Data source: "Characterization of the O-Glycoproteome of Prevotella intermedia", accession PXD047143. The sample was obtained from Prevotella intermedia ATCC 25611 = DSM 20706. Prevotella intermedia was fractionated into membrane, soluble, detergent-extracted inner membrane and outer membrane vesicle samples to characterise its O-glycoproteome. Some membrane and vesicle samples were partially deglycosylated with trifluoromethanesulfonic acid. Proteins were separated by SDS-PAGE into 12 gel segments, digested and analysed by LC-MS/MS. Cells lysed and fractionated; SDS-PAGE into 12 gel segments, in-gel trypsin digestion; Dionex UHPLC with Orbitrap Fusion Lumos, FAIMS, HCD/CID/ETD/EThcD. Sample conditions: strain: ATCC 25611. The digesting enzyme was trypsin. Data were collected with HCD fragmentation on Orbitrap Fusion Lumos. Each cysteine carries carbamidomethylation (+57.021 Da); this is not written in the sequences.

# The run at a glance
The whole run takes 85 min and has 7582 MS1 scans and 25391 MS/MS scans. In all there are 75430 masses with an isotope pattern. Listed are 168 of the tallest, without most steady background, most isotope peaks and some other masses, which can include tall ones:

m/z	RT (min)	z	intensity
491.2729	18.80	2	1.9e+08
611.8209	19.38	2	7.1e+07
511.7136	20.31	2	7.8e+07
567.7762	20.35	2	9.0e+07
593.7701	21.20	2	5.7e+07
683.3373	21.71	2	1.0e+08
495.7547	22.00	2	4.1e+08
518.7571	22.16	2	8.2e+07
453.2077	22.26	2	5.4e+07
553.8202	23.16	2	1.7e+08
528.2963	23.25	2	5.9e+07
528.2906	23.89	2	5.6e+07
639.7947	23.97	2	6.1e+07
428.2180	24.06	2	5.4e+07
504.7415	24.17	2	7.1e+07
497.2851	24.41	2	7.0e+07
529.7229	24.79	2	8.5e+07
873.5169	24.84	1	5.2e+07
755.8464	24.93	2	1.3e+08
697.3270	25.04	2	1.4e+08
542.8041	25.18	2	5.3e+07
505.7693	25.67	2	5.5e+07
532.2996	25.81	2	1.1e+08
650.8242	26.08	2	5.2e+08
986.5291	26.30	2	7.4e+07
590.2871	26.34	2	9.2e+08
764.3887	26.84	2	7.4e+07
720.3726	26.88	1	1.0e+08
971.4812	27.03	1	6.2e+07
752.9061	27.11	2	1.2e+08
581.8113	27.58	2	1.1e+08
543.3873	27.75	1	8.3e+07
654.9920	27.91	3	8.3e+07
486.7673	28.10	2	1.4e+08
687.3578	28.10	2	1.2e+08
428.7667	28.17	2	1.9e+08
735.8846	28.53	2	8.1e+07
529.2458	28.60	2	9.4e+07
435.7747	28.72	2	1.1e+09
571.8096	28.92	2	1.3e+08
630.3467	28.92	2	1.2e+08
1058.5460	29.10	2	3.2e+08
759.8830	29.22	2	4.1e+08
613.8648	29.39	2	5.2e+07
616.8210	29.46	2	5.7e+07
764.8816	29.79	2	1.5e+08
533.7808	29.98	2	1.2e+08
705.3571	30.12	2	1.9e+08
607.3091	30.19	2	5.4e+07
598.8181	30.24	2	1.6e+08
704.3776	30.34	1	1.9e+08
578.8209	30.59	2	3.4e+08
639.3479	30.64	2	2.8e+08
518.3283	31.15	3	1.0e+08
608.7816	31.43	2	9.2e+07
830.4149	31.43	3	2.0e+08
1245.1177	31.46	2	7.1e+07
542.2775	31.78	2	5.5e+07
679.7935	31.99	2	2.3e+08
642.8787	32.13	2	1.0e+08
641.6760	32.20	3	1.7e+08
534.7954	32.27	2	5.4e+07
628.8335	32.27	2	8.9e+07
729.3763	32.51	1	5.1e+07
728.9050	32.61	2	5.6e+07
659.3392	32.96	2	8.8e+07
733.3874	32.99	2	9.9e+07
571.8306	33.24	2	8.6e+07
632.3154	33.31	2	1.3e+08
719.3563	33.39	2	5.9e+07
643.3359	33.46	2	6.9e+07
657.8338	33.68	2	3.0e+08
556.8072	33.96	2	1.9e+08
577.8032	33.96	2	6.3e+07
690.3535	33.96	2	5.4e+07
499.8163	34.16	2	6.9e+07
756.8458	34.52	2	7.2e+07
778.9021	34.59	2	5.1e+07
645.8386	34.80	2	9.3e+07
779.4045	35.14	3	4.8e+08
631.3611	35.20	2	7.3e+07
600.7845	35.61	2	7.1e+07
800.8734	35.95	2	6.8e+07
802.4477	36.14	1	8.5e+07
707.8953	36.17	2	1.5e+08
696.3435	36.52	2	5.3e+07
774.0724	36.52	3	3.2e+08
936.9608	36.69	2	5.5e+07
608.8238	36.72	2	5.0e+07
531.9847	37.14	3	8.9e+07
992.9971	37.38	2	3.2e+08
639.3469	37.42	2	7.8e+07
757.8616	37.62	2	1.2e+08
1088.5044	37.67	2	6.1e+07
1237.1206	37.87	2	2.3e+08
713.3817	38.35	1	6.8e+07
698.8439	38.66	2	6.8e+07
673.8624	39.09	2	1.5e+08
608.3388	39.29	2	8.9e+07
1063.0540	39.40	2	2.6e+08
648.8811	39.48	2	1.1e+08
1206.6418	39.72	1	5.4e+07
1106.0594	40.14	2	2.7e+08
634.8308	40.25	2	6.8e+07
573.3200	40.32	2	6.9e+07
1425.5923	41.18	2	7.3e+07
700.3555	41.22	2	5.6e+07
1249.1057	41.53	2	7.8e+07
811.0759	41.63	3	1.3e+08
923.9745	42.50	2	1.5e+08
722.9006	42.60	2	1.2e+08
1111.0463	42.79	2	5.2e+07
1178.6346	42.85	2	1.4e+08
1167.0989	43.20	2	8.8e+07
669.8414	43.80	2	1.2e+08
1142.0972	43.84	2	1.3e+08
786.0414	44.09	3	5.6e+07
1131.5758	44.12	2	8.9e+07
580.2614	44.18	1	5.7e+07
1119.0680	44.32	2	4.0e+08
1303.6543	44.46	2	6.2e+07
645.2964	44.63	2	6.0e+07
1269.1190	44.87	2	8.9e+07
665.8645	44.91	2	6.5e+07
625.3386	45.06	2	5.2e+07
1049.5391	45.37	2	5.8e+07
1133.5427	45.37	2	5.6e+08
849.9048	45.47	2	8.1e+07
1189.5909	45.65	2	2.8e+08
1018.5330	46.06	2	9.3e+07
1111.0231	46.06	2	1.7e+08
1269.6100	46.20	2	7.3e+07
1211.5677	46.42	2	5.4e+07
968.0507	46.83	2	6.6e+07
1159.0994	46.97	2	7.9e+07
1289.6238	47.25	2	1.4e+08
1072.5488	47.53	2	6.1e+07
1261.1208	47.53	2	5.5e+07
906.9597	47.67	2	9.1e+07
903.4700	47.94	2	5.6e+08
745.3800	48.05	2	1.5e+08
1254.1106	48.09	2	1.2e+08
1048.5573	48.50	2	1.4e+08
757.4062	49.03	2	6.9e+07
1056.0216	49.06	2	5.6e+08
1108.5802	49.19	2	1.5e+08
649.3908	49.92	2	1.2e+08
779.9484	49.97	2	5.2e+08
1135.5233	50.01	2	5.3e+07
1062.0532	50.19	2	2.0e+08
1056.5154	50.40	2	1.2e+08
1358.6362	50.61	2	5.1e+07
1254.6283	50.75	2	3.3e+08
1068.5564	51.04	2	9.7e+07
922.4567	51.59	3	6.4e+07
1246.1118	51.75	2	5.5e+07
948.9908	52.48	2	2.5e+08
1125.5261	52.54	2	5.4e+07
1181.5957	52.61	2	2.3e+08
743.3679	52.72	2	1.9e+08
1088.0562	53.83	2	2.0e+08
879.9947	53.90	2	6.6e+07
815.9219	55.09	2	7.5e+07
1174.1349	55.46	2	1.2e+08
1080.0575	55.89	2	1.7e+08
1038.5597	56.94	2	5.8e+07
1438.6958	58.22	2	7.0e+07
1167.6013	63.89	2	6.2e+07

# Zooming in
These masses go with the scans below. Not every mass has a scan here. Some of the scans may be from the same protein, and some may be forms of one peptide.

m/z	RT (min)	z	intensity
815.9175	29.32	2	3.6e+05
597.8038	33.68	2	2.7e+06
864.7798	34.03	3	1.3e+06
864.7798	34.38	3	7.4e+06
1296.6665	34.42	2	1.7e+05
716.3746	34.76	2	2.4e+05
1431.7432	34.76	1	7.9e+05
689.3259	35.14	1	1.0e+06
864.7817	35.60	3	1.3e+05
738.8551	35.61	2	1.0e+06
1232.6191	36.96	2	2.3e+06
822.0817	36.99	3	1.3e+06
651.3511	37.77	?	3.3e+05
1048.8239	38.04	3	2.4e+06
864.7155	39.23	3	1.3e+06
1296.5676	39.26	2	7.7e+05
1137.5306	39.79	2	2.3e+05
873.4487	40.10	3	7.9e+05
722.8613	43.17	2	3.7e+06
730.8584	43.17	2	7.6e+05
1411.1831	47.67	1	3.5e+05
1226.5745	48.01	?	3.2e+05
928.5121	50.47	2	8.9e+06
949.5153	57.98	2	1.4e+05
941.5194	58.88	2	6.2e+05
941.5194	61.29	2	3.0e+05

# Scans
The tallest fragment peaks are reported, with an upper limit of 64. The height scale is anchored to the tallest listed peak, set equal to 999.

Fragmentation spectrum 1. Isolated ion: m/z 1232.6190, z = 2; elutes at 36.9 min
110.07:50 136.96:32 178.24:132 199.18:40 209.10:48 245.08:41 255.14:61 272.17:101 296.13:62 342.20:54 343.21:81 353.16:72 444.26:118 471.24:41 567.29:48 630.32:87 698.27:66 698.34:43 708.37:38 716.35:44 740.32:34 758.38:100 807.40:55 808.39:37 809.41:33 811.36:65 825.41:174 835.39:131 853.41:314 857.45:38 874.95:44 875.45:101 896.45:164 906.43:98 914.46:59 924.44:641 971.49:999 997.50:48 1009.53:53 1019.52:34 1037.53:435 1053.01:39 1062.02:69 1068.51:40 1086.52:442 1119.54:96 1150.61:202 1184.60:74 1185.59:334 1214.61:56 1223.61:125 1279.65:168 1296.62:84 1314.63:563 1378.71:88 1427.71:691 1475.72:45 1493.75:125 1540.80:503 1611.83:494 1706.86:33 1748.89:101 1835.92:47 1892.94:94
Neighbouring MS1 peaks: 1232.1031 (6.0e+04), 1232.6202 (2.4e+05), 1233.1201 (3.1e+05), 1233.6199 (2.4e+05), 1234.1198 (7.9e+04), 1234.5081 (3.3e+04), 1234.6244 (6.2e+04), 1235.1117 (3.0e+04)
Identified fragments: 272.17 [y(2) +PR], 343.21 [y(3) +A], 444.26 [y(4) +T], 630.32 [y(6) +GE], 758.38 [y(7) +Q], 857.45 [y(8) +V], 914.46 [y(9) +G], 971.49 [y(10) +G], 1086.52 [y(11) +D], 1185.59 [y(12) +V], 1314.63 [y(13) +E], 1427.71 [y(14) +I], 1540.80 [y(15) +I], 1611.83 [y(16) +A], 1748.89 [y(17) +H], 874.95 [y(17)^2], 1835.92 [y(18) +S], 1892.94 [y(19) +G], 997.50 [y(20)^2 +T], 1062.02 [y(21)^2 +E], 1119.54 [y(22)^2 +D], 342.20 [b(3) +LID], 471.24 [b(4) +E], 716.35 [b(7) +TGS], 853.41 [b(8) +H], 924.44 [b(9) +A], 1037.53 [b(10) +I], 1150.61 [b(11) +I], 1279.65 [b(12) +E], 1378.71 [b(13) +V], 1493.75 [b(14) +D], 1706.86 [b(17) +GGV], 255.14 [y(2)-NH3], 1068.51 [y(11)-H2O], 1296.62 [y(13)-H2O], 698.34 [b(7)-H2O], 835.39 [b(8)-H2O], 906.43 [b(9)-H2O], 1019.52 [b(10)-H2O], 1053.01 [b(21)-NH3^2], 199.18 [a(2)], 825.41 [a(8)], 896.45 [a(9)], 1009.53 [a(10)], 1223.61 [precursor-H2O^2], 209.10 [internal HA], 245.08 [internal DE], 296.13 [internal SHA], 353.16 [internal GSHA], 110.07 [imm(H)]
What it could be:
#1 LIDETGSHAIIEVDGGVQGETAPR | 0.99
From: Ribulose-phosphate 3-epimerase (rpe, A0A2D3L4B5)

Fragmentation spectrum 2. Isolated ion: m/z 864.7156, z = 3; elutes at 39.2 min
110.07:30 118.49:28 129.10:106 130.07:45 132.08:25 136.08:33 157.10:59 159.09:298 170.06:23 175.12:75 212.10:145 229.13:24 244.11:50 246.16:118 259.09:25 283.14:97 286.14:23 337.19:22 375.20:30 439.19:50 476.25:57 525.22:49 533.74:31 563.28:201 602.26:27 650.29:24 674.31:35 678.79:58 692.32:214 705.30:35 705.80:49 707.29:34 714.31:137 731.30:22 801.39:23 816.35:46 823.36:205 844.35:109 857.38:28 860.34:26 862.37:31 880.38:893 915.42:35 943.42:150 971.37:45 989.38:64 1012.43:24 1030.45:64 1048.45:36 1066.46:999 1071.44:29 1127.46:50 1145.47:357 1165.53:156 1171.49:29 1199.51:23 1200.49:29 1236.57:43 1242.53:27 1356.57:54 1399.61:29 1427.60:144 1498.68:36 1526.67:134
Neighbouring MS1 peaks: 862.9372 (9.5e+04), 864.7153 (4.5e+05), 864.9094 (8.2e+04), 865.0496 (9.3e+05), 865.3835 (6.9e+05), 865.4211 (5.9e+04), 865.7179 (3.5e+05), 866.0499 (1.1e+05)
Identified fragments: 175.12 [y(1) +R], 246.16 [y(2) +A], 375.20 [y(3) +E], 476.25 [y(4) +T], 563.28 [y(5) +S], 692.32 [y(6) +E], 823.36 [y(7) +M], 880.38 [y(8) +G], 1066.46 [y(9) +W], 533.74 [y(9)^2], 1165.53 [y(10) +V], 1236.57 [y(11) +A], 157.10 [b(2) +GV], 286.14 [b(3) +E], 707.29 [b(6) +EEY], 844.35 [b(7) +H], 943.42 [b(8) +V], 1030.45 [b(9) +S], 1145.47 [b(10) +D], 1242.53 [b(11) +P], 1356.57 [b(12) +N], 678.79 [b(12)^2], 1427.60 [b(13) +A], 714.31 [b(13)^2], 1526.67 [b(14) +V], 229.13 [y(2)-NH3], 674.31 [y(6)-H2O], 862.37 [y(8)-H2O], 1048.45 [y(9)-H2O], 525.22 [y(9)-NH3^2], 816.35 [y(15)-H2O^2], 1012.43 [b(9)-H2O], 1127.46 [b(10)-H2O], 705.30 [b(13)-H2O^2], 705.80 [b(13)-NH3^2], 129.10 [a(2)], 915.42 [a(8)], 1399.61 [a(13)], 1498.68 [a(14)], 212.10 [internal PN], 244.11 [internal WG], 259.09 [internal EE], 283.14 [internal PNA], 439.19 [internal HVSD], 110.07 [imm(H)], 136.08 [imm(Y)], 159.09 [imm(W)]
What it could be:
#1 GVEEEYHVSDPNAVWGMESTEAR | 0.99
From: Cytosol non-specific dipeptidase (CTM53_11365, A0AAJ3VD54)

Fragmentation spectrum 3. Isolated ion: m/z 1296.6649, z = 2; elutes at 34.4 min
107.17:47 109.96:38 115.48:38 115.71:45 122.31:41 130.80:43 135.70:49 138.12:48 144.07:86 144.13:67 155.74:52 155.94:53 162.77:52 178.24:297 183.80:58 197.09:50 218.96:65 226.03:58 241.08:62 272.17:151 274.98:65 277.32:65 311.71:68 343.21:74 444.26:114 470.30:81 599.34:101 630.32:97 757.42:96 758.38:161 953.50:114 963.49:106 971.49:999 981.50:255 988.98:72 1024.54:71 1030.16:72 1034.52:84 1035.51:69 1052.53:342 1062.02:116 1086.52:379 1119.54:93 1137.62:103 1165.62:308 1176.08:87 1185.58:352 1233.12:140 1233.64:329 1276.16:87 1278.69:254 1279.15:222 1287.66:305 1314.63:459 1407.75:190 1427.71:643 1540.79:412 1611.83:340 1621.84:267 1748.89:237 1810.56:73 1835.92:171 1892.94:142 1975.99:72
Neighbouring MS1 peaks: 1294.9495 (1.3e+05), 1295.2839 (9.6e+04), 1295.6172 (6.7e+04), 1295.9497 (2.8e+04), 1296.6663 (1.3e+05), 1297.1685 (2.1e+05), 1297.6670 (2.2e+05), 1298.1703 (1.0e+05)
Against scan 1, the neutral mass is about 128.09 Da heavier. The peaks in common include that scan's y(14), y(15), y(16), y(17), y(18), y(19), y(21)^2 and y(22)^2. Moved by the same mass: that scan's b(3) to 470.30 (b(4) here), b(4) to 599.34 (b(5) here), b(8) to 981.50 (b(9) here), b(9) to 1052.53 (b(10) here), b(10) to 1165.62 (b(11) here).
Identified fragments: 272.17 [y(2) +PR], 343.21 [y(3) +A], 444.26 [y(4) +T], 630.32 [y(6) +GE], 758.38 [y(7) +Q], 971.49 [y(10) +GGV], 1086.52 [y(11) +D], 1185.58 [y(12) +V], 1314.63 [y(13) +E], 1427.71 [y(14) +I], 1540.79 [y(15) +I], 1611.83 [y(16) +A], 1748.89 [y(17) +H], 1835.92 [y(18) +S], 1892.94 [y(19) +G], 1062.02 [y(21)^2 +ET], 1119.54 [y(22)^2 +D], 1176.08 [y(23)^2 +I], 470.30 [b(4)], 599.34 [b(5) +E], 981.50 [b(9)], 1052.53 [b(10) +A], 1165.62 [b(11) +I], 1407.75 [b(13) +IE], 1621.84 [b(15) +VD], 1975.99 [y(20)-H2O], 963.49 [b(9)-H2O], 1034.52 [b(10)-H2O], 1035.51 [b(10)-NH3], 953.50 [a(9)], 1024.54 [a(10)], 1137.62 [a(11)], 1287.66 [precursor-H2O^2]
What it could be:
#1 KLIDETGSHAIIEVDGGVQGETAPR | 0.99
From: Ribulose-phosphate 3-epimerase (rpe, A0A2D3L4B5)

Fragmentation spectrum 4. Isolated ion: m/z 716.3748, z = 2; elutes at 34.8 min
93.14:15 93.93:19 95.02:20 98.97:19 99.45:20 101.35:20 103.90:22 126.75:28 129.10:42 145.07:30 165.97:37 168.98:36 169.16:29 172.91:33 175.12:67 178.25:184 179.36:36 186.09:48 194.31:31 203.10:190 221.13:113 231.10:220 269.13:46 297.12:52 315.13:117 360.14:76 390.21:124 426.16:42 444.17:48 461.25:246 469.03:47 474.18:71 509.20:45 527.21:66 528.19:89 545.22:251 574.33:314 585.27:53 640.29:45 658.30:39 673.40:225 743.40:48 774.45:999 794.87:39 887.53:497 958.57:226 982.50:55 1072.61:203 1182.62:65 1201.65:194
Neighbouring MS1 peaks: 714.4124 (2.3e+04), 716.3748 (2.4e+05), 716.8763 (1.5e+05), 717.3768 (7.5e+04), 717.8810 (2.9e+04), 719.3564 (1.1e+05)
Identified fragments: 175.12 [y(1) +R], 390.21 [y(3) +SQ], 461.25 [y(4) +A], 574.33 [y(5) +I], 673.40 [y(6) +V], 774.45 [y(7) +T], 887.53 [y(8) +I], 958.57 [y(9) +A], 1072.61 [y(10) +N], 1201.65 [y(11) +E], 231.10 [b(2) +TE], 360.14 [b(3) +E], 474.18 [b(4) +N], 545.22 [b(5) +A], 658.30 [b(6) +I], 527.21 [b(5)-H2O], 528.19 [b(5)-NH3], 640.29 [b(6)-H2O], 203.10 [a(2)], 186.09 [internal NA], 297.12 [internal ENA-H2O], 315.13 [internal ENA], 444.17 [internal EENA]
What it could be:
#1 TEENAITVIASQR | 0.99
From: Cytosol non-specific dipeptidase (CTM53_11365, A0AAJ3VD54)

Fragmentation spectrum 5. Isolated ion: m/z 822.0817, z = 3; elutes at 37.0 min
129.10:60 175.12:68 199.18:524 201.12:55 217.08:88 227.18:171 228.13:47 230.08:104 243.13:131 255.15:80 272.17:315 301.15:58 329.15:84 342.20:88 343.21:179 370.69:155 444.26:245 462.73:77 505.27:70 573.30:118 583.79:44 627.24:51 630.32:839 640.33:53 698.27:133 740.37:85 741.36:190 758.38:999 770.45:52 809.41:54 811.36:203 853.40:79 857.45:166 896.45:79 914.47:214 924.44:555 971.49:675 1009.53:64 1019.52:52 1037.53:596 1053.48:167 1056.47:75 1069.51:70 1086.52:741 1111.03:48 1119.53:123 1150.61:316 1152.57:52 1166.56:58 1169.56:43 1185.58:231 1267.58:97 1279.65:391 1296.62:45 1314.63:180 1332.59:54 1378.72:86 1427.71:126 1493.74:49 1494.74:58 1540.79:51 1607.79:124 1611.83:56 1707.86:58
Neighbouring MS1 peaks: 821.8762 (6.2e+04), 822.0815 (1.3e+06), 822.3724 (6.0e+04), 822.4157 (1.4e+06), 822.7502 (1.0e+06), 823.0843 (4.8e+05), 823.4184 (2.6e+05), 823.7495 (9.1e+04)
The same neutral mass as scan 1, in a different charge state and at about the same time. The peaks in common include that scan's y(10), y(11), y(12), y(13), y(14), y(15), y(16) and y(22)^2.
Identified fragments: 175.12 [y(1) +R], 272.17 [y(2) +P], 343.21 [y(3) +A], 444.26 [y(4) +T], 573.30 [y(5) +E], 630.32 [y(6) +G], 758.38 [y(7) +Q], 857.45 [y(8) +V], 914.47 [y(9) +G], 971.49 [y(10) +G], 1086.52 [y(11) +D], 1185.58 [y(12) +V], 1314.63 [y(13) +E], 1427.71 [y(14) +I], 1540.79 [y(15) +I], 1611.83 [y(16) +A], 1119.53 [y(22)^2], 227.18 [b(2) +LI], 342.20 [b(3) +D], 853.40 [b(8)], 924.44 [b(9) +A], 462.73 [b(9)^2], 1037.53 [b(10) +I], 1150.61 [b(11) +I], 1279.65 [b(12) +E], 640.33 [b(12)^2], 1378.72 [b(13) +V], 1493.74 [b(14) +D], 1607.79 [b(16) +GG], 255.15 [y(2)-NH3], 740.37 [y(7)-H2O], 741.36 [y(7)-NH3], 370.69 [y(7)-H2O^2], 1296.62 [y(13)-H2O], 1111.03 [y(22)-NH3^2], 1019.52 [b(10)-H2O], 199.18 [a(2)], 896.45 [a(9)], 1009.53 [a(10)], 228.13 [internal VQ], 230.08 [internal DGG], 243.13 [internal IE], 329.15 [internal VDGG], 1494.74 [b(14)+i]
What it could be:
#1 LIDETGSHAIIEVDGGVQGETAPR | 0.99
From: Ribulose-phosphate 3-epimerase (rpe, A0A2D3L4B5)

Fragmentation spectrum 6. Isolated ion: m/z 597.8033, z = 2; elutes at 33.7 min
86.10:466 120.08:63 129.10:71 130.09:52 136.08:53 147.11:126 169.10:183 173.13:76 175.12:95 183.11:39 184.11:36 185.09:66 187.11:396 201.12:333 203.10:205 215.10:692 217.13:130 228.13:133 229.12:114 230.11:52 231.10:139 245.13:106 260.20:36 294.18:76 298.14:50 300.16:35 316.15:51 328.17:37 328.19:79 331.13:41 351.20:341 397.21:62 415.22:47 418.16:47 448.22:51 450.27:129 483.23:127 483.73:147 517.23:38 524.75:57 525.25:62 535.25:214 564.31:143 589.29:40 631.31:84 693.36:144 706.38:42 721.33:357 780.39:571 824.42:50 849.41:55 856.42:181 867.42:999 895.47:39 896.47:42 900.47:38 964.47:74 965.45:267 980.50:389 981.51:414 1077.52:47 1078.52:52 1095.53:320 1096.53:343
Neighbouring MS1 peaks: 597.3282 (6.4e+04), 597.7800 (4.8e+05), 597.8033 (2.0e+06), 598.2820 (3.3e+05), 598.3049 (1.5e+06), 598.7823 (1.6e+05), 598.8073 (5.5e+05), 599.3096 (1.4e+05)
Identified fragments: 147.11 [y(1) +K], 294.18 [y(2) +F], 351.20 [y(3) +G], 450.27 [y(4) +V], 564.31 [y(5) +N], 693.36 [y(6) +E], 780.39 [y(7) +S], 867.42 [y(8) +S], 980.50 [y(9) +L], 1095.53 [y(10) +D], 215.10 [b(2) +VD], 328.19 [b(3) +L], 415.22 [b(4) +S], 129.10 [y(1)-H2O], 130.09 [y(1)-NH3], 849.41 [y(8)-H2O], 1077.52 [y(10)-H2O], 397.21 [b(4)-H2O], 187.11 [a(2)], 589.29 [precursor-NH3^2], 173.13 [internal LS-CO], 183.11 [internal LS-H2O], 201.12 [internal LS], 229.12 [internal DL], 298.14 [internal DLS-H2O], 316.15 [internal DLS], 331.13 [internal SEN], 418.16 [internal SSEN], 86.10 [imm(L/I)], 120.08 [imm(F)], 981.51 [y(9)+i], 1078.52 [y(10)-H2O+i], 1096.53 [y(10)+i]
What it could be:
#1 VDLSSENVGFK | 0.99
From: Winged helix-turn-helix domain-containing protein (CLI71_03050, A0A2A6EI31)

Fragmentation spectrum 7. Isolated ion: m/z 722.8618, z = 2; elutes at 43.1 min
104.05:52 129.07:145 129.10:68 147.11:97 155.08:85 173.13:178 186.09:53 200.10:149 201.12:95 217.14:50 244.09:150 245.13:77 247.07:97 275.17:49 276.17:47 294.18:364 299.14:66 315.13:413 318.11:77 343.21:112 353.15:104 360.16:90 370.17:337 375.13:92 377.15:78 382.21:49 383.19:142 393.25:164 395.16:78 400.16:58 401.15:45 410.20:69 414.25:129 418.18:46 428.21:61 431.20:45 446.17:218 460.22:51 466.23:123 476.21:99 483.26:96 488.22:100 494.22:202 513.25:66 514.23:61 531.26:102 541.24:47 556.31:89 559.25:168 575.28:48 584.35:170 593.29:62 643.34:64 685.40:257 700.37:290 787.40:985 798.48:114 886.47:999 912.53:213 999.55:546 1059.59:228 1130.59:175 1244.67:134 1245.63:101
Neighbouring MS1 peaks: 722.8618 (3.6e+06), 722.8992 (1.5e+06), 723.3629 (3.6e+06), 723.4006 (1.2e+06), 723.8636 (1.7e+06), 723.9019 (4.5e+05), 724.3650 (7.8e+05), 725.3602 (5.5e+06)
Identified fragments: 147.11 [y(1) +K], 294.18 [y(2) +F], 393.25 [y(3) +V], 556.31 [y(4) +Y], 643.34 [y(5) +S], 700.37 [y(6) +G], 787.40 [y(7) +S], 886.47 [y(8) +V], 999.55 [y(9) +L], 1130.59 [y(10) +M], 129.07 [b(2) +AG], 200.10 [b(3) +A], 315.13 [b(4) +D], 446.17 [b(5) +M], 559.25 [b(6) +L], 129.10 [y(1)-H2O], 276.17 [y(2)-H2O], 541.24 [b(6)-H2O], 418.18 [a(5)], 531.26 [a(6)], 217.14 [internal ML-CO], 244.09 [internal GAD], 245.13 [internal ML], 247.07 [internal DM], 318.11 [internal ADM], 360.16 [internal DML], 375.13 [internal GADM], 395.16 [internal SGSY], 410.20 [internal YVF], 431.20 [internal ADML], 104.05 [imm(M)]
What it could be:
#1 AGADMLVSGSYVFK | 0.99
From: Ribulose-phosphate 3-epimerase (rpe, A0A2D3L4B5)
Probably mixed in: SIGQFNLTGIAPAR, charge 2, m/z 722.90; its peaks: 201.12 [b(2)], 343.21 [y(3)], 414.25 [y(4)], 584.35 [y(6)], 685.40 [y(7)], 798.48 [y(8)], 912.53 [y(9)], 1059.59 [y(10)], 1244.67 [y(12)]

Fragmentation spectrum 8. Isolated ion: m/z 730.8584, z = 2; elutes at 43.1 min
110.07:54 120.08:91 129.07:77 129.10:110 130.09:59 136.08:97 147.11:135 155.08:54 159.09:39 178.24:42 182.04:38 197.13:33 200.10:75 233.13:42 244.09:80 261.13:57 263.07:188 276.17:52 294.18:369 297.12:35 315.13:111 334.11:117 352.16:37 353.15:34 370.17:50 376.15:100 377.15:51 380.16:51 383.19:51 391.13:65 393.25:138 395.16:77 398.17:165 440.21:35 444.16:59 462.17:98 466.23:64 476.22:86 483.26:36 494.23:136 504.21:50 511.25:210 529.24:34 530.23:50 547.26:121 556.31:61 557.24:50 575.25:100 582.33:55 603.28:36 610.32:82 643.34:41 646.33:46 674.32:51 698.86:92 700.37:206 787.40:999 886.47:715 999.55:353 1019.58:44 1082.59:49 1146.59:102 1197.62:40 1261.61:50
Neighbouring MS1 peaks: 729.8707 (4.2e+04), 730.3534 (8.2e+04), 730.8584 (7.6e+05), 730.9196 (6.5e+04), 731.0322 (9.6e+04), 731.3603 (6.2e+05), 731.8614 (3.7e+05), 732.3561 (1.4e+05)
Compared with scan 7, this peptide measures about 15.99 Da heavier. The peaks in common include scan 7's y(2), y(3), y(4), y(5), y(6), y(7), y(8) and y(9). Shifted by that mass: scan 7's b(5) to 462.17, b(6) to 575.25, y(10) to 1146.59.
Identified fragments: 147.11 [y(1) +K], 294.18 [y(2) +F], 393.25 [y(3) +V], 556.31 [y(4) +Y], 643.34 [y(5) +S], 700.37 [y(6) +G], 787.40 [y(7) +S], 886.47 [y(8) +V], 999.55 [y(9) +L], 1146.59 [y(10) +M(ox)], 1261.61 [y(11) +D], 129.07 [b(2) +AG], 200.10 [b(3) +A], 315.13 [b(4) +D], 462.17 [b(5) +M(ox)], 575.25 [b(6) +L], 674.32 [b(7) +V], 129.10 [y(1)-H2O], 130.09 [y(1)-NH3], 276.17 [y(2)-H2O], 1082.59 [y(10)-CH4SO], 1197.62 [y(11)-CH4SO], 297.12 [b(4)-H2O], 398.17 [b(5)-CH4SO], 444.16 [b(5)-H2O], 511.25 [b(6)-CH4SO], 557.24 [b(6)-H2O], 610.32 [b(7)-CH4SO], 547.26 [a(6)], 646.33 [a(7)], 698.86 [precursor-CH4SO^2], 233.13 [internal M(ox)L-CO], 244.09 [internal GAD], 261.13 [internal M(ox)L], 263.07 [internal DM(ox)], 334.11 [internal ADM(ox)], 376.15 [internal DM(ox)L], 391.13 [internal GADM(ox)], 395.16 [internal SGSY], 120.08 [imm(F)], 136.08 [imm(Y)]
What it could be:
#1 AGADM(ox)LVSGSYVFK | 0.99
From: Ribulose-phosphate 3-epimerase (rpe, A0A2D3L4B5)

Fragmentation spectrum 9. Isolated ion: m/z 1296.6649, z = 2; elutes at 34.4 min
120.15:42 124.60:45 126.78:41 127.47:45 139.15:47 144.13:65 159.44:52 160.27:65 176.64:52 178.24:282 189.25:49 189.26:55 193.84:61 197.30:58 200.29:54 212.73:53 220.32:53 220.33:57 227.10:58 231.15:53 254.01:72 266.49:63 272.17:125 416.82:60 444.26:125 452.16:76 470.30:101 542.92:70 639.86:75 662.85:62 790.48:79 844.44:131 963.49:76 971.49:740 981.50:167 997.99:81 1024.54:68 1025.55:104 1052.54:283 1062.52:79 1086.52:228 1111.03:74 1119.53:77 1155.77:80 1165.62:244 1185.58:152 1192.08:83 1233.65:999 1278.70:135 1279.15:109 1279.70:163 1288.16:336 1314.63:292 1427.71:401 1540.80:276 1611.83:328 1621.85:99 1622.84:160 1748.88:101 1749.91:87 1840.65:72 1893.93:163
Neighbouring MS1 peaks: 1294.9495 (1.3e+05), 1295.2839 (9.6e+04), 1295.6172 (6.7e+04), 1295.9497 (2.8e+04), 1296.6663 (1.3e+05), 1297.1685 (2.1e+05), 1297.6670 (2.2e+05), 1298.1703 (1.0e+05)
Same precursor as scan 3 and at about the same time. Shared peaks include scan 3's y(11), y(12), y(13), y(14), y(15), y(16), y(17) and y(22)^2.
Identified fragments: 272.17 [y(2) +PR], 444.26 [y(4) +TA], 971.49 [y(10)], 1086.52 [y(11) +D], 1185.58 [y(12) +V], 1314.63 [y(13) +E], 1427.71 [y(14) +I], 1540.80 [y(15) +I], 1611.83 [y(16) +A], 1748.88 [y(17) +H], 1119.53 [y(22)^2], 470.30 [b(4)], 844.44 [b(8)], 981.50 [b(9) +H], 1052.54 [b(10) +A], 1165.62 [b(11) +I], 1278.70 [b(12) +I], 639.86 [b(12)^2], 1621.85 [b(15) +EVD], 1111.03 [y(22)-NH3^2], 963.49 [b(9)-H2O], 1024.54 [a(10)], 1288.16 [precursor-NH3^2], 1279.70 [b(12)+i], 1622.84 [b(15)+i]
What it could be:
#1 KLIDETGSHAIIEVDGGVQGETAPR | 0.99
From: Ribulose-phosphate 3-epimerase (rpe, A0A2D3L4B5)

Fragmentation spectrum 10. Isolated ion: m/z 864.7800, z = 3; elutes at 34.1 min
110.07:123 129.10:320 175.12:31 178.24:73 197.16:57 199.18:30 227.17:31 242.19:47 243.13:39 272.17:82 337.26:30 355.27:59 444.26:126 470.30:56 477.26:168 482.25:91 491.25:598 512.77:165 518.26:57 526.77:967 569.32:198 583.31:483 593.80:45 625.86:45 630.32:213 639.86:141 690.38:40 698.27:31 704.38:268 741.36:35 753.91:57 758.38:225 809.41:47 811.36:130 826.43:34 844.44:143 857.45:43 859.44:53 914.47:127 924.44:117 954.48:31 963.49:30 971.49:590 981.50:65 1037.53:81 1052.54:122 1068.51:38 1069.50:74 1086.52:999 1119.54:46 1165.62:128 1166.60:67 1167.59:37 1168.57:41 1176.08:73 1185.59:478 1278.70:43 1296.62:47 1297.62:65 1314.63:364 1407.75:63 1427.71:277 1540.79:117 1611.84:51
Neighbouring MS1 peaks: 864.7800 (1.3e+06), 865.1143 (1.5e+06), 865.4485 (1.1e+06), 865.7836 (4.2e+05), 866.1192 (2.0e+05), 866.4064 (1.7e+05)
The same neutral mass as scan 3, in a different charge state and at about the same time. The peaks in common include scan 3's y(11), y(12), y(13), y(14), y(15), y(16), y(22)^2 and y(23)^2.
Identified fragments: 175.12 [y(1) +R], 272.17 [y(2) +P], 444.26 [y(4) +TA], 630.32 [y(6) +GE], 758.38 [y(7) +Q], 857.45 [y(8) +V], 914.47 [y(9) +G], 971.49 [y(10) +G], 1086.52 [y(11) +D], 1185.59 [y(12) +V], 1314.63 [y(13) +E], 1427.71 [y(14) +I], 1540.79 [y(15) +I], 1611.84 [y(16) +A], 1119.54 [y(22)^2], 1176.08 [y(23)^2 +I], 242.19 [b(2) +KL], 355.27 [b(3) +I], 470.30 [b(4) +D], 844.44 [b(8)], 981.50 [b(9) +H], 491.25 [b(9)^2], 1052.54 [b(10) +A], 526.77 [b(10)^2], 1165.62 [b(11) +I], 583.31 [b(11)^2], 1278.70 [b(12) +I], 639.86 [b(12)^2], 1407.75 [b(13) +E], 704.38 [b(13)^2], 753.91 [b(14)^2 +V], 741.36 [y(7)-NH3], 1068.51 [y(11)-H2O], 1069.50 [y(11)-NH3], 1167.59 [y(12)-H2O], 1168.57 [y(12)-NH3], 1296.62 [y(13)-H2O], 337.26 [b(3)-H2O], 826.43 [b(8)-H2O], 963.49 [b(9)-H2O], 482.25 [b(9)-H2O^2], 518.26 [b(10)-NH3^2], 859.44 [b(17)-H2O^2], 199.18 [internal LI-CO], 227.17 [internal LI], 243.13 [internal IE], 110.07 [imm(H)], 1297.62 [y(13)-H2O+i]
What it could be:
#1 KLIDETGSHAIIEVDGGVQGETAPR | 0.99
From: Ribulose-phosphate 3-epimerase (rpe, A0A2D3L4B5)

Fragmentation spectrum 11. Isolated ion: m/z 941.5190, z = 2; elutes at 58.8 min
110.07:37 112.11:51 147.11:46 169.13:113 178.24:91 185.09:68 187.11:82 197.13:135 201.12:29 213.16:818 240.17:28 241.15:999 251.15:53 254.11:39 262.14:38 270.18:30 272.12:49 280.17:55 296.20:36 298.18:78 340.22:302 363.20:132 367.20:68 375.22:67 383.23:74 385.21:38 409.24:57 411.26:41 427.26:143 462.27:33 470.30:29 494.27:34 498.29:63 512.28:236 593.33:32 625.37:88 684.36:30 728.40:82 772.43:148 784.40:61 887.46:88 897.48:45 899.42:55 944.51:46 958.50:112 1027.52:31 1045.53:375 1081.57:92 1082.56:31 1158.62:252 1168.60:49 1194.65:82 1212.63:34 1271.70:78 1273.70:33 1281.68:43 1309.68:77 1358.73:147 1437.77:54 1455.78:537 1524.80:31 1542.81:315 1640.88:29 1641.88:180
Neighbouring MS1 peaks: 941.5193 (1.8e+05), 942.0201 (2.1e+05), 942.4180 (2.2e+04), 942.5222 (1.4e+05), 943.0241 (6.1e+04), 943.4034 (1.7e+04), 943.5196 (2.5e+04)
Identified fragments: 147.11 [y(1) +K], 262.14 [y(2) +D], 375.22 [y(3) +L], 512.28 [y(4) +H], 625.37 [y(5) +L], 772.43 [y(6) +F], 887.46 [y(7) +D], 958.50 [y(8) +A], 1045.53 [y(9) +S], 1158.62 [y(10) +L], 1271.70 [y(11) +L], 1358.73 [y(12) +S], 1455.78 [y(13) +P], 728.40 [y(13)^2], 1542.81 [y(14) +S], 1641.88 [y(15) +V], 241.15 [b(2) +(+26)-TL], 340.22 [b(3) +V], 427.26 [b(4) +S], 494.27 [y(4)-H2O], 1027.52 [y(9)-H2O], 1437.77 [y(13)-H2O], 1524.80 [y(14)-H2O], 409.24 [b(4)-H2O], 593.33 [b(6)-H2O], 213.16 [a(2)], 185.09 [internal SP], 187.11 [internal VS], 201.12 [internal SL], 251.15 [internal LH], 254.11 [internal SPS-H2O], 272.12 [internal SPS], 280.17 [internal PSL-H2O], 298.18 [internal PSL], 385.21 [internal SPSL], 411.26 [internal PSLL], 498.29 [internal PSLLS], 110.07 [imm(H)]
What it could be:
#1 (+26)-TLVSPSLLSADFLHLDK | 0.80
From: Ribulose-phosphate 3-epimerase (rpe, A0A2D3L4B5), if the peptide is right

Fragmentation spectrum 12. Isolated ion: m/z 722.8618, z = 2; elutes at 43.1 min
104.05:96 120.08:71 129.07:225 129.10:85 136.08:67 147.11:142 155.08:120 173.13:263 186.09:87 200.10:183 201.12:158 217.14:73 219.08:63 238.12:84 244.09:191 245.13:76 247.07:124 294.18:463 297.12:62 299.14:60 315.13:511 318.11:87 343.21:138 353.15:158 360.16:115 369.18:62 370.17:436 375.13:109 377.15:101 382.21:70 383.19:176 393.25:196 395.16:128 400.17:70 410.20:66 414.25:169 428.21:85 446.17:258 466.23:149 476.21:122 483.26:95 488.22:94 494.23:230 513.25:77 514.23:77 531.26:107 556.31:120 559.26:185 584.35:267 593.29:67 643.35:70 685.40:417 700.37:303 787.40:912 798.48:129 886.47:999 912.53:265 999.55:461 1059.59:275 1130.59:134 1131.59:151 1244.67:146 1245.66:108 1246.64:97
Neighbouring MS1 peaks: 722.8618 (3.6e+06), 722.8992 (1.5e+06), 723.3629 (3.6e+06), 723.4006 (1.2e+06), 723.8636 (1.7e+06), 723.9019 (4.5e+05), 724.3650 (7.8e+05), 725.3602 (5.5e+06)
The same precursor as scan 7 and at about the same time. Shared peaks include that scan's y(3), y(4), y(5), y(6), y(7), y(8), y(9) and y(10).
Identified fragments: 147.11 [y(1) +K], 294.18 [y(2) +F], 393.25 [y(3) +V], 556.31 [y(4) +Y], 643.35 [y(5) +S], 700.37 [y(6) +G], 787.40 [y(7) +S], 886.47 [y(8) +V], 999.55 [y(9) +L], 1130.59 [y(10) +M], 129.07 [b(2) +AG], 200.10 [b(3) +A], 315.13 [b(4) +D], 446.17 [b(5) +M], 559.26 [b(6) +L], 129.10 [y(1)-H2O], 297.12 [b(4)-H2O], 531.26 [a(6)], 217.14 [internal ML-CO], 219.08 [internal DM-CO], 244.09 [internal GAD], 245.13 [internal ML], 247.07 [internal DM], 318.11 [internal ADM], 360.16 [internal DML], 375.13 [internal GADM], 395.16 [internal SGSY], 410.20 [internal YVF], 104.05 [imm(M)], 120.08 [imm(F)], 136.08 [imm(Y)], 1131.59 [y(10)+i]
What it could be:
#1 AGADMLVSGSYVFK | 0.99
From: Ribulose-phosphate 3-epimerase (rpe, A0A2D3L4B5)
Probably mixed in: SIGQFNLTGIAPAR, charge 2, m/z 722.90; its peaks: 201.12 [b(2)], 343.21 [y(3)], 414.25 [y(4)], 584.35 [y(6)], 685.40 [y(7)], 798.48 [y(8)], 912.53 [y(9)], 1059.59 [y(10)], 1244.67 [y(12)]

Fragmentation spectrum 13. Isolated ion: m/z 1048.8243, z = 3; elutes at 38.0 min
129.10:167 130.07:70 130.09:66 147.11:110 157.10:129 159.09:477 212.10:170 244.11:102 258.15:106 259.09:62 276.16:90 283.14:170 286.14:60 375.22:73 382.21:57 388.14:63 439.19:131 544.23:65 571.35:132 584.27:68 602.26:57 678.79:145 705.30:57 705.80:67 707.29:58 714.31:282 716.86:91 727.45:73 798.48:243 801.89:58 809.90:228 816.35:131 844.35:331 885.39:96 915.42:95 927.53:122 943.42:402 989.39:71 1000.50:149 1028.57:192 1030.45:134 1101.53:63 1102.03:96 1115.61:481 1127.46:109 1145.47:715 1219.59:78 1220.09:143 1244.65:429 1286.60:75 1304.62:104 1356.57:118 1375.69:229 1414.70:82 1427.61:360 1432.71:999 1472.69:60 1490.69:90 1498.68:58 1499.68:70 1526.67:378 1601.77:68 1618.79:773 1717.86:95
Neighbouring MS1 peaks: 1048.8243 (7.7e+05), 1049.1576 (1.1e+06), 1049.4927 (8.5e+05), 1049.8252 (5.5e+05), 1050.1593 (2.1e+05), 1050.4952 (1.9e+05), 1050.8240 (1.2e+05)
Compared with scan 2, this peptide measures about 552.33 Da heavier. Recurring here: that scan's b(8), b(9), b(10), b(12), b(12)^2, b(13), b(13)^2 and b(14). Moved by the same mass: scan 2's y(1) to 727.45 (y(6) here), y(2) to 798.48 (y(7) here), y(3) to 927.53 (y(8) here), y(4) to 1028.57 (y(9) here), y(5) to 1115.61 (y(10) here).
Identified fragments: 147.11 [y(1) +K], 276.16 [y(2) +E], 375.22 [y(3) +V], 571.35 [y(5) +PV], 727.45 [y(6) +R], 798.48 [y(7) +A], 927.53 [y(8) +E], 1028.57 [y(9) +T], 1115.61 [y(10) +S], 1244.65 [y(11) +E], 1375.69 [y(12) +M], 1432.71 [y(13) +G], 716.86 [y(13)^2], 1618.79 [y(14) +W], 809.90 [y(14)^2], 1717.86 [y(15) +V], 1000.50 [y(18)^2 +PNA], 1101.53 [y(20)^2 +SD], 1219.59 [y(22)^2 +HV], 157.10 [b(2) +GV], 286.14 [b(3) +E], 544.23 [b(5) +EE], 707.29 [b(6) +Y], 844.35 [b(7) +H], 943.42 [b(8) +V], 1030.45 [b(9) +S], 1145.47 [b(10) +D], 1356.57 [b(12) +PN], 678.79 [b(12)^2], 1427.61 [b(13) +A], 714.31 [b(13)^2], 1526.67 [b(14) +V], 885.39 [b(16)^2 +WG], 1499.68 [b(27)^2], 130.09 [y(1)-NH3], 1414.70 [y(13)-H2O], 1601.77 [y(14)-NH3], 1127.46 [b(10)-H2O], 705.30 [b(13)-H2O^2], 705.80 [b(13)-NH3^2], 129.10 [a(2)], 258.15 [a(3)], 816.35 [a(7)], 915.42 [a(8)], 1498.68 [a(14)], 212.10 [internal PN], 244.11 [internal WG], 259.09 [internal EE], 283.14 [internal PNA], 382.21 [internal PNAV], 388.14 [internal EEE], 439.19 [internal HVSD], 159.09 [imm(W)], 1102.03 [y(20)^2+i], 1220.09 [y(22)^2+i]
What it could be:
#1 GVEEEYHVSDPNAVWGMESTEARPVVEK | 0.99
From: Cytosol non-specific dipeptidase (CTM53_11365, A0AAJ3VD54)

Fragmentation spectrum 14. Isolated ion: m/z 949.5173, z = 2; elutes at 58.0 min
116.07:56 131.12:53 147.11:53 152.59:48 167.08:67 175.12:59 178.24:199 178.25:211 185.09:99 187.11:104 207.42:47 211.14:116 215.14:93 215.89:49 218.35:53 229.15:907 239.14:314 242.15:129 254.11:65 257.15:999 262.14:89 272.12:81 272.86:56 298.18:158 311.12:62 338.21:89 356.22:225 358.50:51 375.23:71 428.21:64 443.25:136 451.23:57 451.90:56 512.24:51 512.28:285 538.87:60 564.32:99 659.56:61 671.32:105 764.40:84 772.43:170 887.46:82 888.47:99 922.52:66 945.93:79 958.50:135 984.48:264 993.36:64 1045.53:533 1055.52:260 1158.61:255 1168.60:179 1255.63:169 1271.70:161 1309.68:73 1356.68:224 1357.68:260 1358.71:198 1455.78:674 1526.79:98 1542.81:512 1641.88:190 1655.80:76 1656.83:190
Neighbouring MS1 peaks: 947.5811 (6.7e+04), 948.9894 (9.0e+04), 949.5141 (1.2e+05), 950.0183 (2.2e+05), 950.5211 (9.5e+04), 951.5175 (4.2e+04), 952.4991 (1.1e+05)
Identified fragments: 147.11 [y(1) +K], 262.14 [y(2) +D], 375.23 [y(3) +L], 512.28 [y(4) +H], 772.43 [y(6) +FL], 887.46 [y(7) +D], 958.50 [y(8) +A], 1045.53 [y(9) +S], 1158.61 [y(10) +L], 1271.70 [y(11) +L], 1455.78 [y(13) +PS], 1542.81 [y(14) +S], 1641.88 [y(15) +V], 257.15 [b(2) +(ac)-TL], 356.22 [b(3) +V], 443.25 [b(4) +S], 239.14 [b(2)-H2O], 338.21 [b(3)-H2O], 922.52 [b(9)-H2O], 116.07 [a(1)], 229.15 [a(2)], 167.08 [internal SP-H2O], 185.09 [internal SP], 187.11 [internal VS], 254.11 [internal SPS-H2O], 272.12 [internal SPS], 298.18 [internal PSL]
What it could be:
#1 (ac)-TLVSPSLLSADFLHLDK | 0.85
From: Ribulose-phosphate 3-epimerase (rpe, A0A2D3L4B5)

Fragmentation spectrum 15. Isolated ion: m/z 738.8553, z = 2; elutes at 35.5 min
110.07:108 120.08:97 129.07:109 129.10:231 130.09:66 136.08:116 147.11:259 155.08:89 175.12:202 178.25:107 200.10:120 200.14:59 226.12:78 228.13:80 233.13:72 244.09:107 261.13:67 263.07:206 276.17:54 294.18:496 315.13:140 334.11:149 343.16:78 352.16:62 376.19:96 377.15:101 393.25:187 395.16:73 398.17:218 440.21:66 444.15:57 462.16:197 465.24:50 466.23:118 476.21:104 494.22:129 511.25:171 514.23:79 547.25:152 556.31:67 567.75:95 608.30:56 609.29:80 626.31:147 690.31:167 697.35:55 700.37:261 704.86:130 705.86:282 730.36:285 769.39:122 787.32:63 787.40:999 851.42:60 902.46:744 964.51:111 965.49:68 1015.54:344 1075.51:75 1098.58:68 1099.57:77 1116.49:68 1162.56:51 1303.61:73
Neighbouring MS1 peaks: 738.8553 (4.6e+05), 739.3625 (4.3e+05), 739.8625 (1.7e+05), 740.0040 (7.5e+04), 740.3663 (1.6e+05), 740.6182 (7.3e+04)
Compared with scan 7, the neutral mass is about 31.99 Da heavier. Shared peaks include that scan's b(3), b(4), y(1), y(2), y(3), y(4), y(6) and y(7).
Identified fragments: 147.11 [y(1) +K], 294.18 [y(2) +F], 393.25 [y(3) +V], 556.31 [y(4) +Y], 700.37 [y(6) +GS], 787.40 [y(7) +S], 129.07 [b(2) +AG], 200.10 [b(3) +A], 315.13 [b(4) +D], 690.31 [b(7) +M(diox)LV], 129.10 [y(1)-H2O], 130.09 [y(1)-NH3], 276.17 [y(2)-H2O], 626.31 [y(5)-NH3], 769.39 [y(7)-H2O], 244.09 [internal GAD], 376.19 [internal M(diox)LV], 395.16 [internal SGSY], 120.08 [imm(F)], 136.08 [imm(Y)]
What it could be:
#1 AGADM(diox)LVSGSYVFK | 0.85
From: Ribulose-phosphate 3-epimerase (rpe, A0A2D3L4B5)

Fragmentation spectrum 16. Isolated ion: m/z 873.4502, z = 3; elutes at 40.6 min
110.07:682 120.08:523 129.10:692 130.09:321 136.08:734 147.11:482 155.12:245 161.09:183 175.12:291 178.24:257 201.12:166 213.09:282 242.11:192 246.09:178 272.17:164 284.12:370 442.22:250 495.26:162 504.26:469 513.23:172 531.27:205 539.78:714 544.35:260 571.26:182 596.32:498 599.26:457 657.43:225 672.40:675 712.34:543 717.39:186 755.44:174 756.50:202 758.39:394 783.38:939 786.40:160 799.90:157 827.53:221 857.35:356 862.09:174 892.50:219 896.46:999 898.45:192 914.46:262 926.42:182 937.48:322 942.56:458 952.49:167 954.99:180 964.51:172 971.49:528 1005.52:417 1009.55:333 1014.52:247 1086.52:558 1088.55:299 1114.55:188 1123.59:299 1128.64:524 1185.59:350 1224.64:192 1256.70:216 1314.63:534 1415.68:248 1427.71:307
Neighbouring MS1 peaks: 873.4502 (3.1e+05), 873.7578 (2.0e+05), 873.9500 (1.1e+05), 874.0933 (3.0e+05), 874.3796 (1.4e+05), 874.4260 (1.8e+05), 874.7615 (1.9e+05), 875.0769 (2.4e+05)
Compared with scan 10, this peptide measures about 26.01 Da heavier. The peaks in common include scan 10's y(2), y(7), y(9), y(10), y(11), y(12), y(13) and y(14). Moved by the same mass, divided by the ion's charge: scan 10's b(9)^2 to 504.26, b(10)^2 to 539.78, b(11)^2 to 596.32, b(13)^2 to 717.39.
Identified fragments: 175.12 [y(1) +R], 272.17 [y(2) +P], 758.39 [y(7)], 914.46 [y(9) +GV], 971.49 [y(10) +G], 1086.52 [y(11) +D], 1185.59 [y(12) +V], 1314.63 [y(13) +E], 1427.71 [y(14) +I], 155.12 [b(1) +(+26)-K], 504.26 [b(9)^2], 539.78 [b(10)^2 +A], 596.32 [b(11)^2 +I], 717.39 [b(13)^2 +IE], 896.46 [y(9)-H2O], 495.26 [b(9)-H2O^2], 531.27 [b(10)-NH3^2], 1014.52 [b(20)-H2O^2], 110.07 [imm(H)]
What it could be:
#1 (+26)-KLIDETGSHAIIEVDGGVQGETAPR | 0.65
From: Ribulose-phosphate 3-epimerase (rpe, A0A2D3L4B5), if the peptide is right

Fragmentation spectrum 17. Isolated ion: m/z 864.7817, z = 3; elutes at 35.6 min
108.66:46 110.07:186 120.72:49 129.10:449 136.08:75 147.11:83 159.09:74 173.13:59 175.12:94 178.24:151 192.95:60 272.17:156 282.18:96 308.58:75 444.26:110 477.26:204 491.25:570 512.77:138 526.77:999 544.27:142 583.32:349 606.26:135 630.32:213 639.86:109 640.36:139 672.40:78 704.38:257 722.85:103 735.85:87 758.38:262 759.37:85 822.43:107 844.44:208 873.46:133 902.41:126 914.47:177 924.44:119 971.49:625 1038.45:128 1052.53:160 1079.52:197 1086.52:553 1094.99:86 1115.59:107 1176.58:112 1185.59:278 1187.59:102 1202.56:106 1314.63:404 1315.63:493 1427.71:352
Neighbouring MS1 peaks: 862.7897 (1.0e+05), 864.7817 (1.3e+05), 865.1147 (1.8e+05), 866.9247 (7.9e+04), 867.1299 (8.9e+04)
The same precursor as scan 10, but 2 min later. Recurring here: that scan's y(6), y(7), y(9), y(10), y(11), y(12), y(13) and y(14).
Identified fragments: 175.12 [y(1) +R], 272.17 [y(2) +P], 444.26 [y(4) +TA], 630.32 [y(6) +GE], 758.38 [y(7) +Q], 914.47 [y(9) +GV], 971.49 [y(10) +G], 1086.52 [y(11) +D], 1185.59 [y(12) +V], 1314.63 [y(13) +E], 1427.71 [y(14) +I], 844.44 [b(8)], 491.25 [b(9)^2 +H], 1052.53 [b(10) +A], 526.77 [b(10)^2], 583.32 [b(11)^2 +I], 639.86 [b(12)^2 +I], 704.38 [b(13)^2 +E], 110.07 [imm(H)], 640.36 [b(12)^2+i], 1315.63 [y(13)+i]
What it could be:
#1 KLIDETGSHAIIEVDGGVQGETAPR | 0.99
From: Ribulose-phosphate 3-epimerase (rpe, A0A2D3L4B5)

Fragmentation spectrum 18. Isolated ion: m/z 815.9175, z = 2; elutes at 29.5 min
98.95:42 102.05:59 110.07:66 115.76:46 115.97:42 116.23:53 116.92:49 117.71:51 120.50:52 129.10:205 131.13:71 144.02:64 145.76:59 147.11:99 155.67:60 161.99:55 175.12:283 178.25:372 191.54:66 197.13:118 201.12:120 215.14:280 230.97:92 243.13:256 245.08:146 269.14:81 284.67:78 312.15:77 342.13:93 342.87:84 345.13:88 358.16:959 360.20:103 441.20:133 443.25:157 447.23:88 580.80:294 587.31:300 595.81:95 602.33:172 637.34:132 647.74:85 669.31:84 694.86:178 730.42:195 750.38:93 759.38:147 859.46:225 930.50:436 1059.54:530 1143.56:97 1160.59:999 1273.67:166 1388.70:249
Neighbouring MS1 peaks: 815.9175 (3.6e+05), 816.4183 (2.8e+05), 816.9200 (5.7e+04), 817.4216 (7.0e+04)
Identified fragments: 175.12 [y(1) +R], 602.33 [y(5)], 730.42 [y(6) +K], 859.46 [y(7) +E], 930.50 [y(8) +A], 1059.54 [y(9) +E], 1160.59 [y(10) +T], 580.80 [y(10)^2], 1273.67 [y(11) +I], 637.34 [y(11)^2], 1388.70 [y(12) +D], 694.86 [y(12)^2], 759.38 [y(13)^2 +E], 243.13 [b(2) +LE], 358.16 [b(3) +D], 215.14 [a(2)], 245.08 [internal ED], 102.05 [imm(E)]
What it could be:
#1 LEDITEAEKNEIAR | 0.99
From: Arginine--tRNA ligase (argS, A0AAJ3RT13)

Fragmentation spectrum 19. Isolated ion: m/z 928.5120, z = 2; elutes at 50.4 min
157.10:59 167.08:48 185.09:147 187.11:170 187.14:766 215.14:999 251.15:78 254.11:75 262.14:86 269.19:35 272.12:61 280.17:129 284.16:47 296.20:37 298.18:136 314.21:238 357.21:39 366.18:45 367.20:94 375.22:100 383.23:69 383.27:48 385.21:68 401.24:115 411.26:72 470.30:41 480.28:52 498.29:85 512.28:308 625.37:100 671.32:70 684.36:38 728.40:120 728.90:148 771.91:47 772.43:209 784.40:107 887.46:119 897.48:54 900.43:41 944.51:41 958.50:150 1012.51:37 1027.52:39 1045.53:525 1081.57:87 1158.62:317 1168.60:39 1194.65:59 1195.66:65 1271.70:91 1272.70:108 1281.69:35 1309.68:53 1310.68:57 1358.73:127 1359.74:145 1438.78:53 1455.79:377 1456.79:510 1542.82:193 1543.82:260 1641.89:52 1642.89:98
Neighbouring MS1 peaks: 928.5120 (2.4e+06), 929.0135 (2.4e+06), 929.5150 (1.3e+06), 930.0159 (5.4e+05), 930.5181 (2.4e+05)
Compared with scan 14, this peptide measures about 42.01 Da lighter. Shared peaks include that scan's y(7), y(8), y(9), y(10), y(11), y(13), y(14) and y(15). Moved by the same mass: scan 14's b(2) to 215.14, b(3) to 314.21, b(4) to 401.24.
Identified fragments: 262.14 [y(2) +DK], 375.22 [y(3) +L], 512.28 [y(4) +H], 625.37 [y(5) +L], 772.43 [y(6) +F], 887.46 [y(7) +D], 958.50 [y(8) +A], 1045.53 [y(9) +S], 1158.62 [y(10) +L], 1271.70 [y(11) +L], 1358.73 [y(12) +S], 1455.79 [y(13) +P], 728.40 [y(13)^2], 1542.82 [y(14) +S], 771.91 [y(14)^2], 1641.89 [y(15) +V], 215.14 [b(2) +TL], 314.21 [b(3) +V], 401.24 [b(4) +S], 498.29 [b(5) +P], 357.21 [y(3)-H2O], 1027.52 [y(9)-H2O], 296.20 [b(3)-H2O], 383.23 [b(4)-H2O], 480.28 [b(5)-H2O], 187.14 [a(2)], 470.30 [a(5)], 157.10 [internal SP-CO], 167.08 [internal SP-H2O], 185.09 [internal SP], 187.11 [internal VS], 251.15 [internal LH], 254.11 [internal SPS-H2O], 272.12 [internal SPS], 280.17 [internal PSL-H2O], 284.16 [internal VSP], 298.18 [internal PSL], 366.18 [internal HLD], 385.21 [internal SPSL], 411.26 [internal PSLL], 728.90 [y(13)^2+i], 1272.70 [y(11)+i], 1359.74 [y(12)+i], 1456.79 [y(13)+i], 1543.82 [y(14)+i], 1642.89 [y(15)+i]
What it could be:
#1 TLVSPSLLSADFLHLDK | 0.99
From: Ribulose-phosphate 3-epimerase (rpe, A0A2D3L4B5)

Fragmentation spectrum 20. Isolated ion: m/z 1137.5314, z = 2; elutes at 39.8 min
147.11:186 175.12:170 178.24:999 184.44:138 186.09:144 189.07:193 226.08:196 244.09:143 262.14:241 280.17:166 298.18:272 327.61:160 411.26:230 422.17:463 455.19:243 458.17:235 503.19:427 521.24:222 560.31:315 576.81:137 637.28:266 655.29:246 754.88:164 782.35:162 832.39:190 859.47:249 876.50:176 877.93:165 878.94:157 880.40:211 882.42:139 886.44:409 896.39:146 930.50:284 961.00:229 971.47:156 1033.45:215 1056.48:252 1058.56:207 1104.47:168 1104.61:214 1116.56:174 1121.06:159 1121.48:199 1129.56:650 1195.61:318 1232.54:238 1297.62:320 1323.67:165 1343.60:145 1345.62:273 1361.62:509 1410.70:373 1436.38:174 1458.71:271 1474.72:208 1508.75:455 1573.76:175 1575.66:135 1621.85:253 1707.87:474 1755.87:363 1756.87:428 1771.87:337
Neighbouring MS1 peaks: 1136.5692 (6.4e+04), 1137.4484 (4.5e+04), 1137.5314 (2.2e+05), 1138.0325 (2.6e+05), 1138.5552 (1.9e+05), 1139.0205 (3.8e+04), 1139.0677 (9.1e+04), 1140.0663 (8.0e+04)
Identified fragments: 147.11 [y(1) +K], 262.14 [y(2) +D], 422.17 [y(3) +C], 521.24 [y(4) +V], 896.39 [y(7) +IDM(ox)], 1033.45 [y(8) +H], 1361.62 [y(11) +LQS], 1474.72 [y(12) +I], 1573.76 [y(13) +V], 1771.87 [y(15) +PT], 886.44 [y(15)^2], 189.07 [b(2) +GM], 503.19 [b(5) +ENA], 832.39 [y(7)-CH4SO], 1056.48 [y(9)-CH4SO], 1297.62 [y(11)-CH4SO], 1343.60 [y(11)-H2O], 1707.87 [y(15)-CH4SO], 877.93 [y(15)-NH3^2], 782.35 [b(8)-H2O], 280.17 [internal PTV-H2O], 298.18 [internal PTV], 411.26 [internal PTVI]
What it could be:
#1 GMENAPTVILQSHIDM(ox)VCDK | 0.99
From: Cytosol non-specific dipeptidase (CTM53_11365, A0AAJ3VD54)

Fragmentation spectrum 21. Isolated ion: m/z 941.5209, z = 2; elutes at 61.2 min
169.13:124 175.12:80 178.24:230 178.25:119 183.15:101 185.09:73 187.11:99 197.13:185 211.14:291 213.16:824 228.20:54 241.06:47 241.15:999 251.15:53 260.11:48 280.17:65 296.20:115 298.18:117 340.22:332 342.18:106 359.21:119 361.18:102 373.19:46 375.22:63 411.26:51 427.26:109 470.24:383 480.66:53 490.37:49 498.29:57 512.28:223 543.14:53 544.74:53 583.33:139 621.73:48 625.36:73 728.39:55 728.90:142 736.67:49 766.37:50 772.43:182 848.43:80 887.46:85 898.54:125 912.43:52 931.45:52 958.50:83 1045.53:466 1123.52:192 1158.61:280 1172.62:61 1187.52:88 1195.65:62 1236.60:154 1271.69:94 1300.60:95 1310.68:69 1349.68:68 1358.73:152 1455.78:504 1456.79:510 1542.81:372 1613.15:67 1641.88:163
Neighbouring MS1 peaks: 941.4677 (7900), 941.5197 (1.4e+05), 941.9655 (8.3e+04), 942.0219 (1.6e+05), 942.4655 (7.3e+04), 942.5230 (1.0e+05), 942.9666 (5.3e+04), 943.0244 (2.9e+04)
Relative to scan 19, this peptide measures about 26.02 Da heavier. Recurring here: that scan's y(9), y(10), y(11), y(12), y(13), y(13)^2, y(14) and y(15). Shifted by that mass: scan 19's b(2) to 241.15, b(3) to 340.22, b(4) to 427.26.
Identified fragments: 375.22 [y(3) +LDK], 512.28 [y(4) +H], 625.36 [y(5) +L], 772.43 [y(6) +F], 887.46 [y(7) +D], 958.50 [y(8) +A], 1045.53 [y(9) +S], 1158.61 [y(10) +L], 1271.69 [y(11) +L], 1358.73 [y(12) +S], 1455.78 [y(13) +P], 728.39 [y(13)^2], 1542.81 [y(14) +S], 1641.88 [y(15) +V], 241.15 [b(2) +(+26)-TL], 340.22 [b(3) +V], 427.26 [b(4) +S], 213.16 [a(2)], 185.09 [internal SP], 187.11 [internal VS], 251.15 [internal LH], 280.17 [internal PSL-H2O], 298.18 [internal PSL], 498.29 [internal PSLLS], 1456.79 [y(13)+i]
What it could be:
#1 (+26)-TLVSPSLLSADFLHLDK | 0.80
From: Ribulose-phosphate 3-epimerase (rpe, A0A2D3L4B5), if the peptide is right

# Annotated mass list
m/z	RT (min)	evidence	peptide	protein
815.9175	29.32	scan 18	LEDITEAEKNEIAR	argS
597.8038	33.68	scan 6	VDLSSENVGFK	Winged helix-turn-helix domain-containing protein (A0A2A6EI31)
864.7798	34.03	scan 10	KLIDETGSHAIIEVDGGVQGETAPR	rpe
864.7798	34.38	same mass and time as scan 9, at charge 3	KLIDETGSHAIIEVDGGVQGETAPR	rpe
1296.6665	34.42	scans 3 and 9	KLIDETGSHAIIEVDGGVQGETAPR	rpe
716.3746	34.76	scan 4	TEENAITVIASQR	Cytosol non-specific dipeptidase (A0AAJ3VD54)
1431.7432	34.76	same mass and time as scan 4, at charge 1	TEENAITVIASQR	Cytosol non-specific dipeptidase (A0AAJ3VD54)
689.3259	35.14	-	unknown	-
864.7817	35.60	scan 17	KLIDETGSHAIIEVDGGVQGETAPR	rpe
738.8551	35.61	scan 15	AGADM(diox)LVSGSYVFK	rpe
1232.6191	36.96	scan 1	LIDETGSHAIIEVDGGVQGETAPR	rpe
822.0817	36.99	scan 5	LIDETGSHAIIEVDGGVQGETAPR	rpe
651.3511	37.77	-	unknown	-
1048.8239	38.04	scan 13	GVEEEYHVSDPNAVWGMESTEARPVVEK	Cytosol non-specific dipeptidase (A0AAJ3VD54)
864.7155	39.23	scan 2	GVEEEYHVSDPNAVWGMESTEAR	Cytosol non-specific dipeptidase (A0AAJ3VD54)
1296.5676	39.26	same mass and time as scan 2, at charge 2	GVEEEYHVSDPNAVWGMESTEAR	Cytosol non-specific dipeptidase (A0AAJ3VD54)
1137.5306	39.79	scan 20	GMENAPTVILQSHIDM(ox)VCDK	Cytosol non-specific dipeptidase (A0AAJ3VD54)
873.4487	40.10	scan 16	(+26)-KLIDETGSHAIIEVDGGVQGETAPR (uncertain)	rpe, if the peptide is right
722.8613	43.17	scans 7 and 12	AGADMLVSGSYVFK	rpe
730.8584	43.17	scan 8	AGADM(ox)LVSGSYVFK	rpe
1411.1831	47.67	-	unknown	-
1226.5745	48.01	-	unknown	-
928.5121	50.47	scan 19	TLVSPSLLSADFLHLDK	rpe
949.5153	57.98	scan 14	(ac)-TLVSPSLLSADFLHLDK	rpe
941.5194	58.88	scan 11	(+26)-TLVSPSLLSADFLHLDK (uncertain)	rpe, if the peptide is right
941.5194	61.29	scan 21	(+26)-TLVSPSLLSADFLHLDK (uncertain)	rpe, if the peptide is right

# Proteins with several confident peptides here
- Scans 1, 3, 5, 7, 8, 9, 10, 12, 14, 15, 17 and 19: 4 peptides of Ribulose-phosphate 3-epimerase (rpe, A0A2D3L4B5). These scans cover residues 3-19, 161-185 and 189-202 of its 218 residues. Scans 11, 16 and 21 may belong here too.
- Scans 2, 4, 13 and 20: 4 peptides of Cytosol non-specific dipeptidase (CTM53_11365, A0AAJ3VD54). These scans cover residues 63-82, 285-312 and 353-365 of its 483 residues.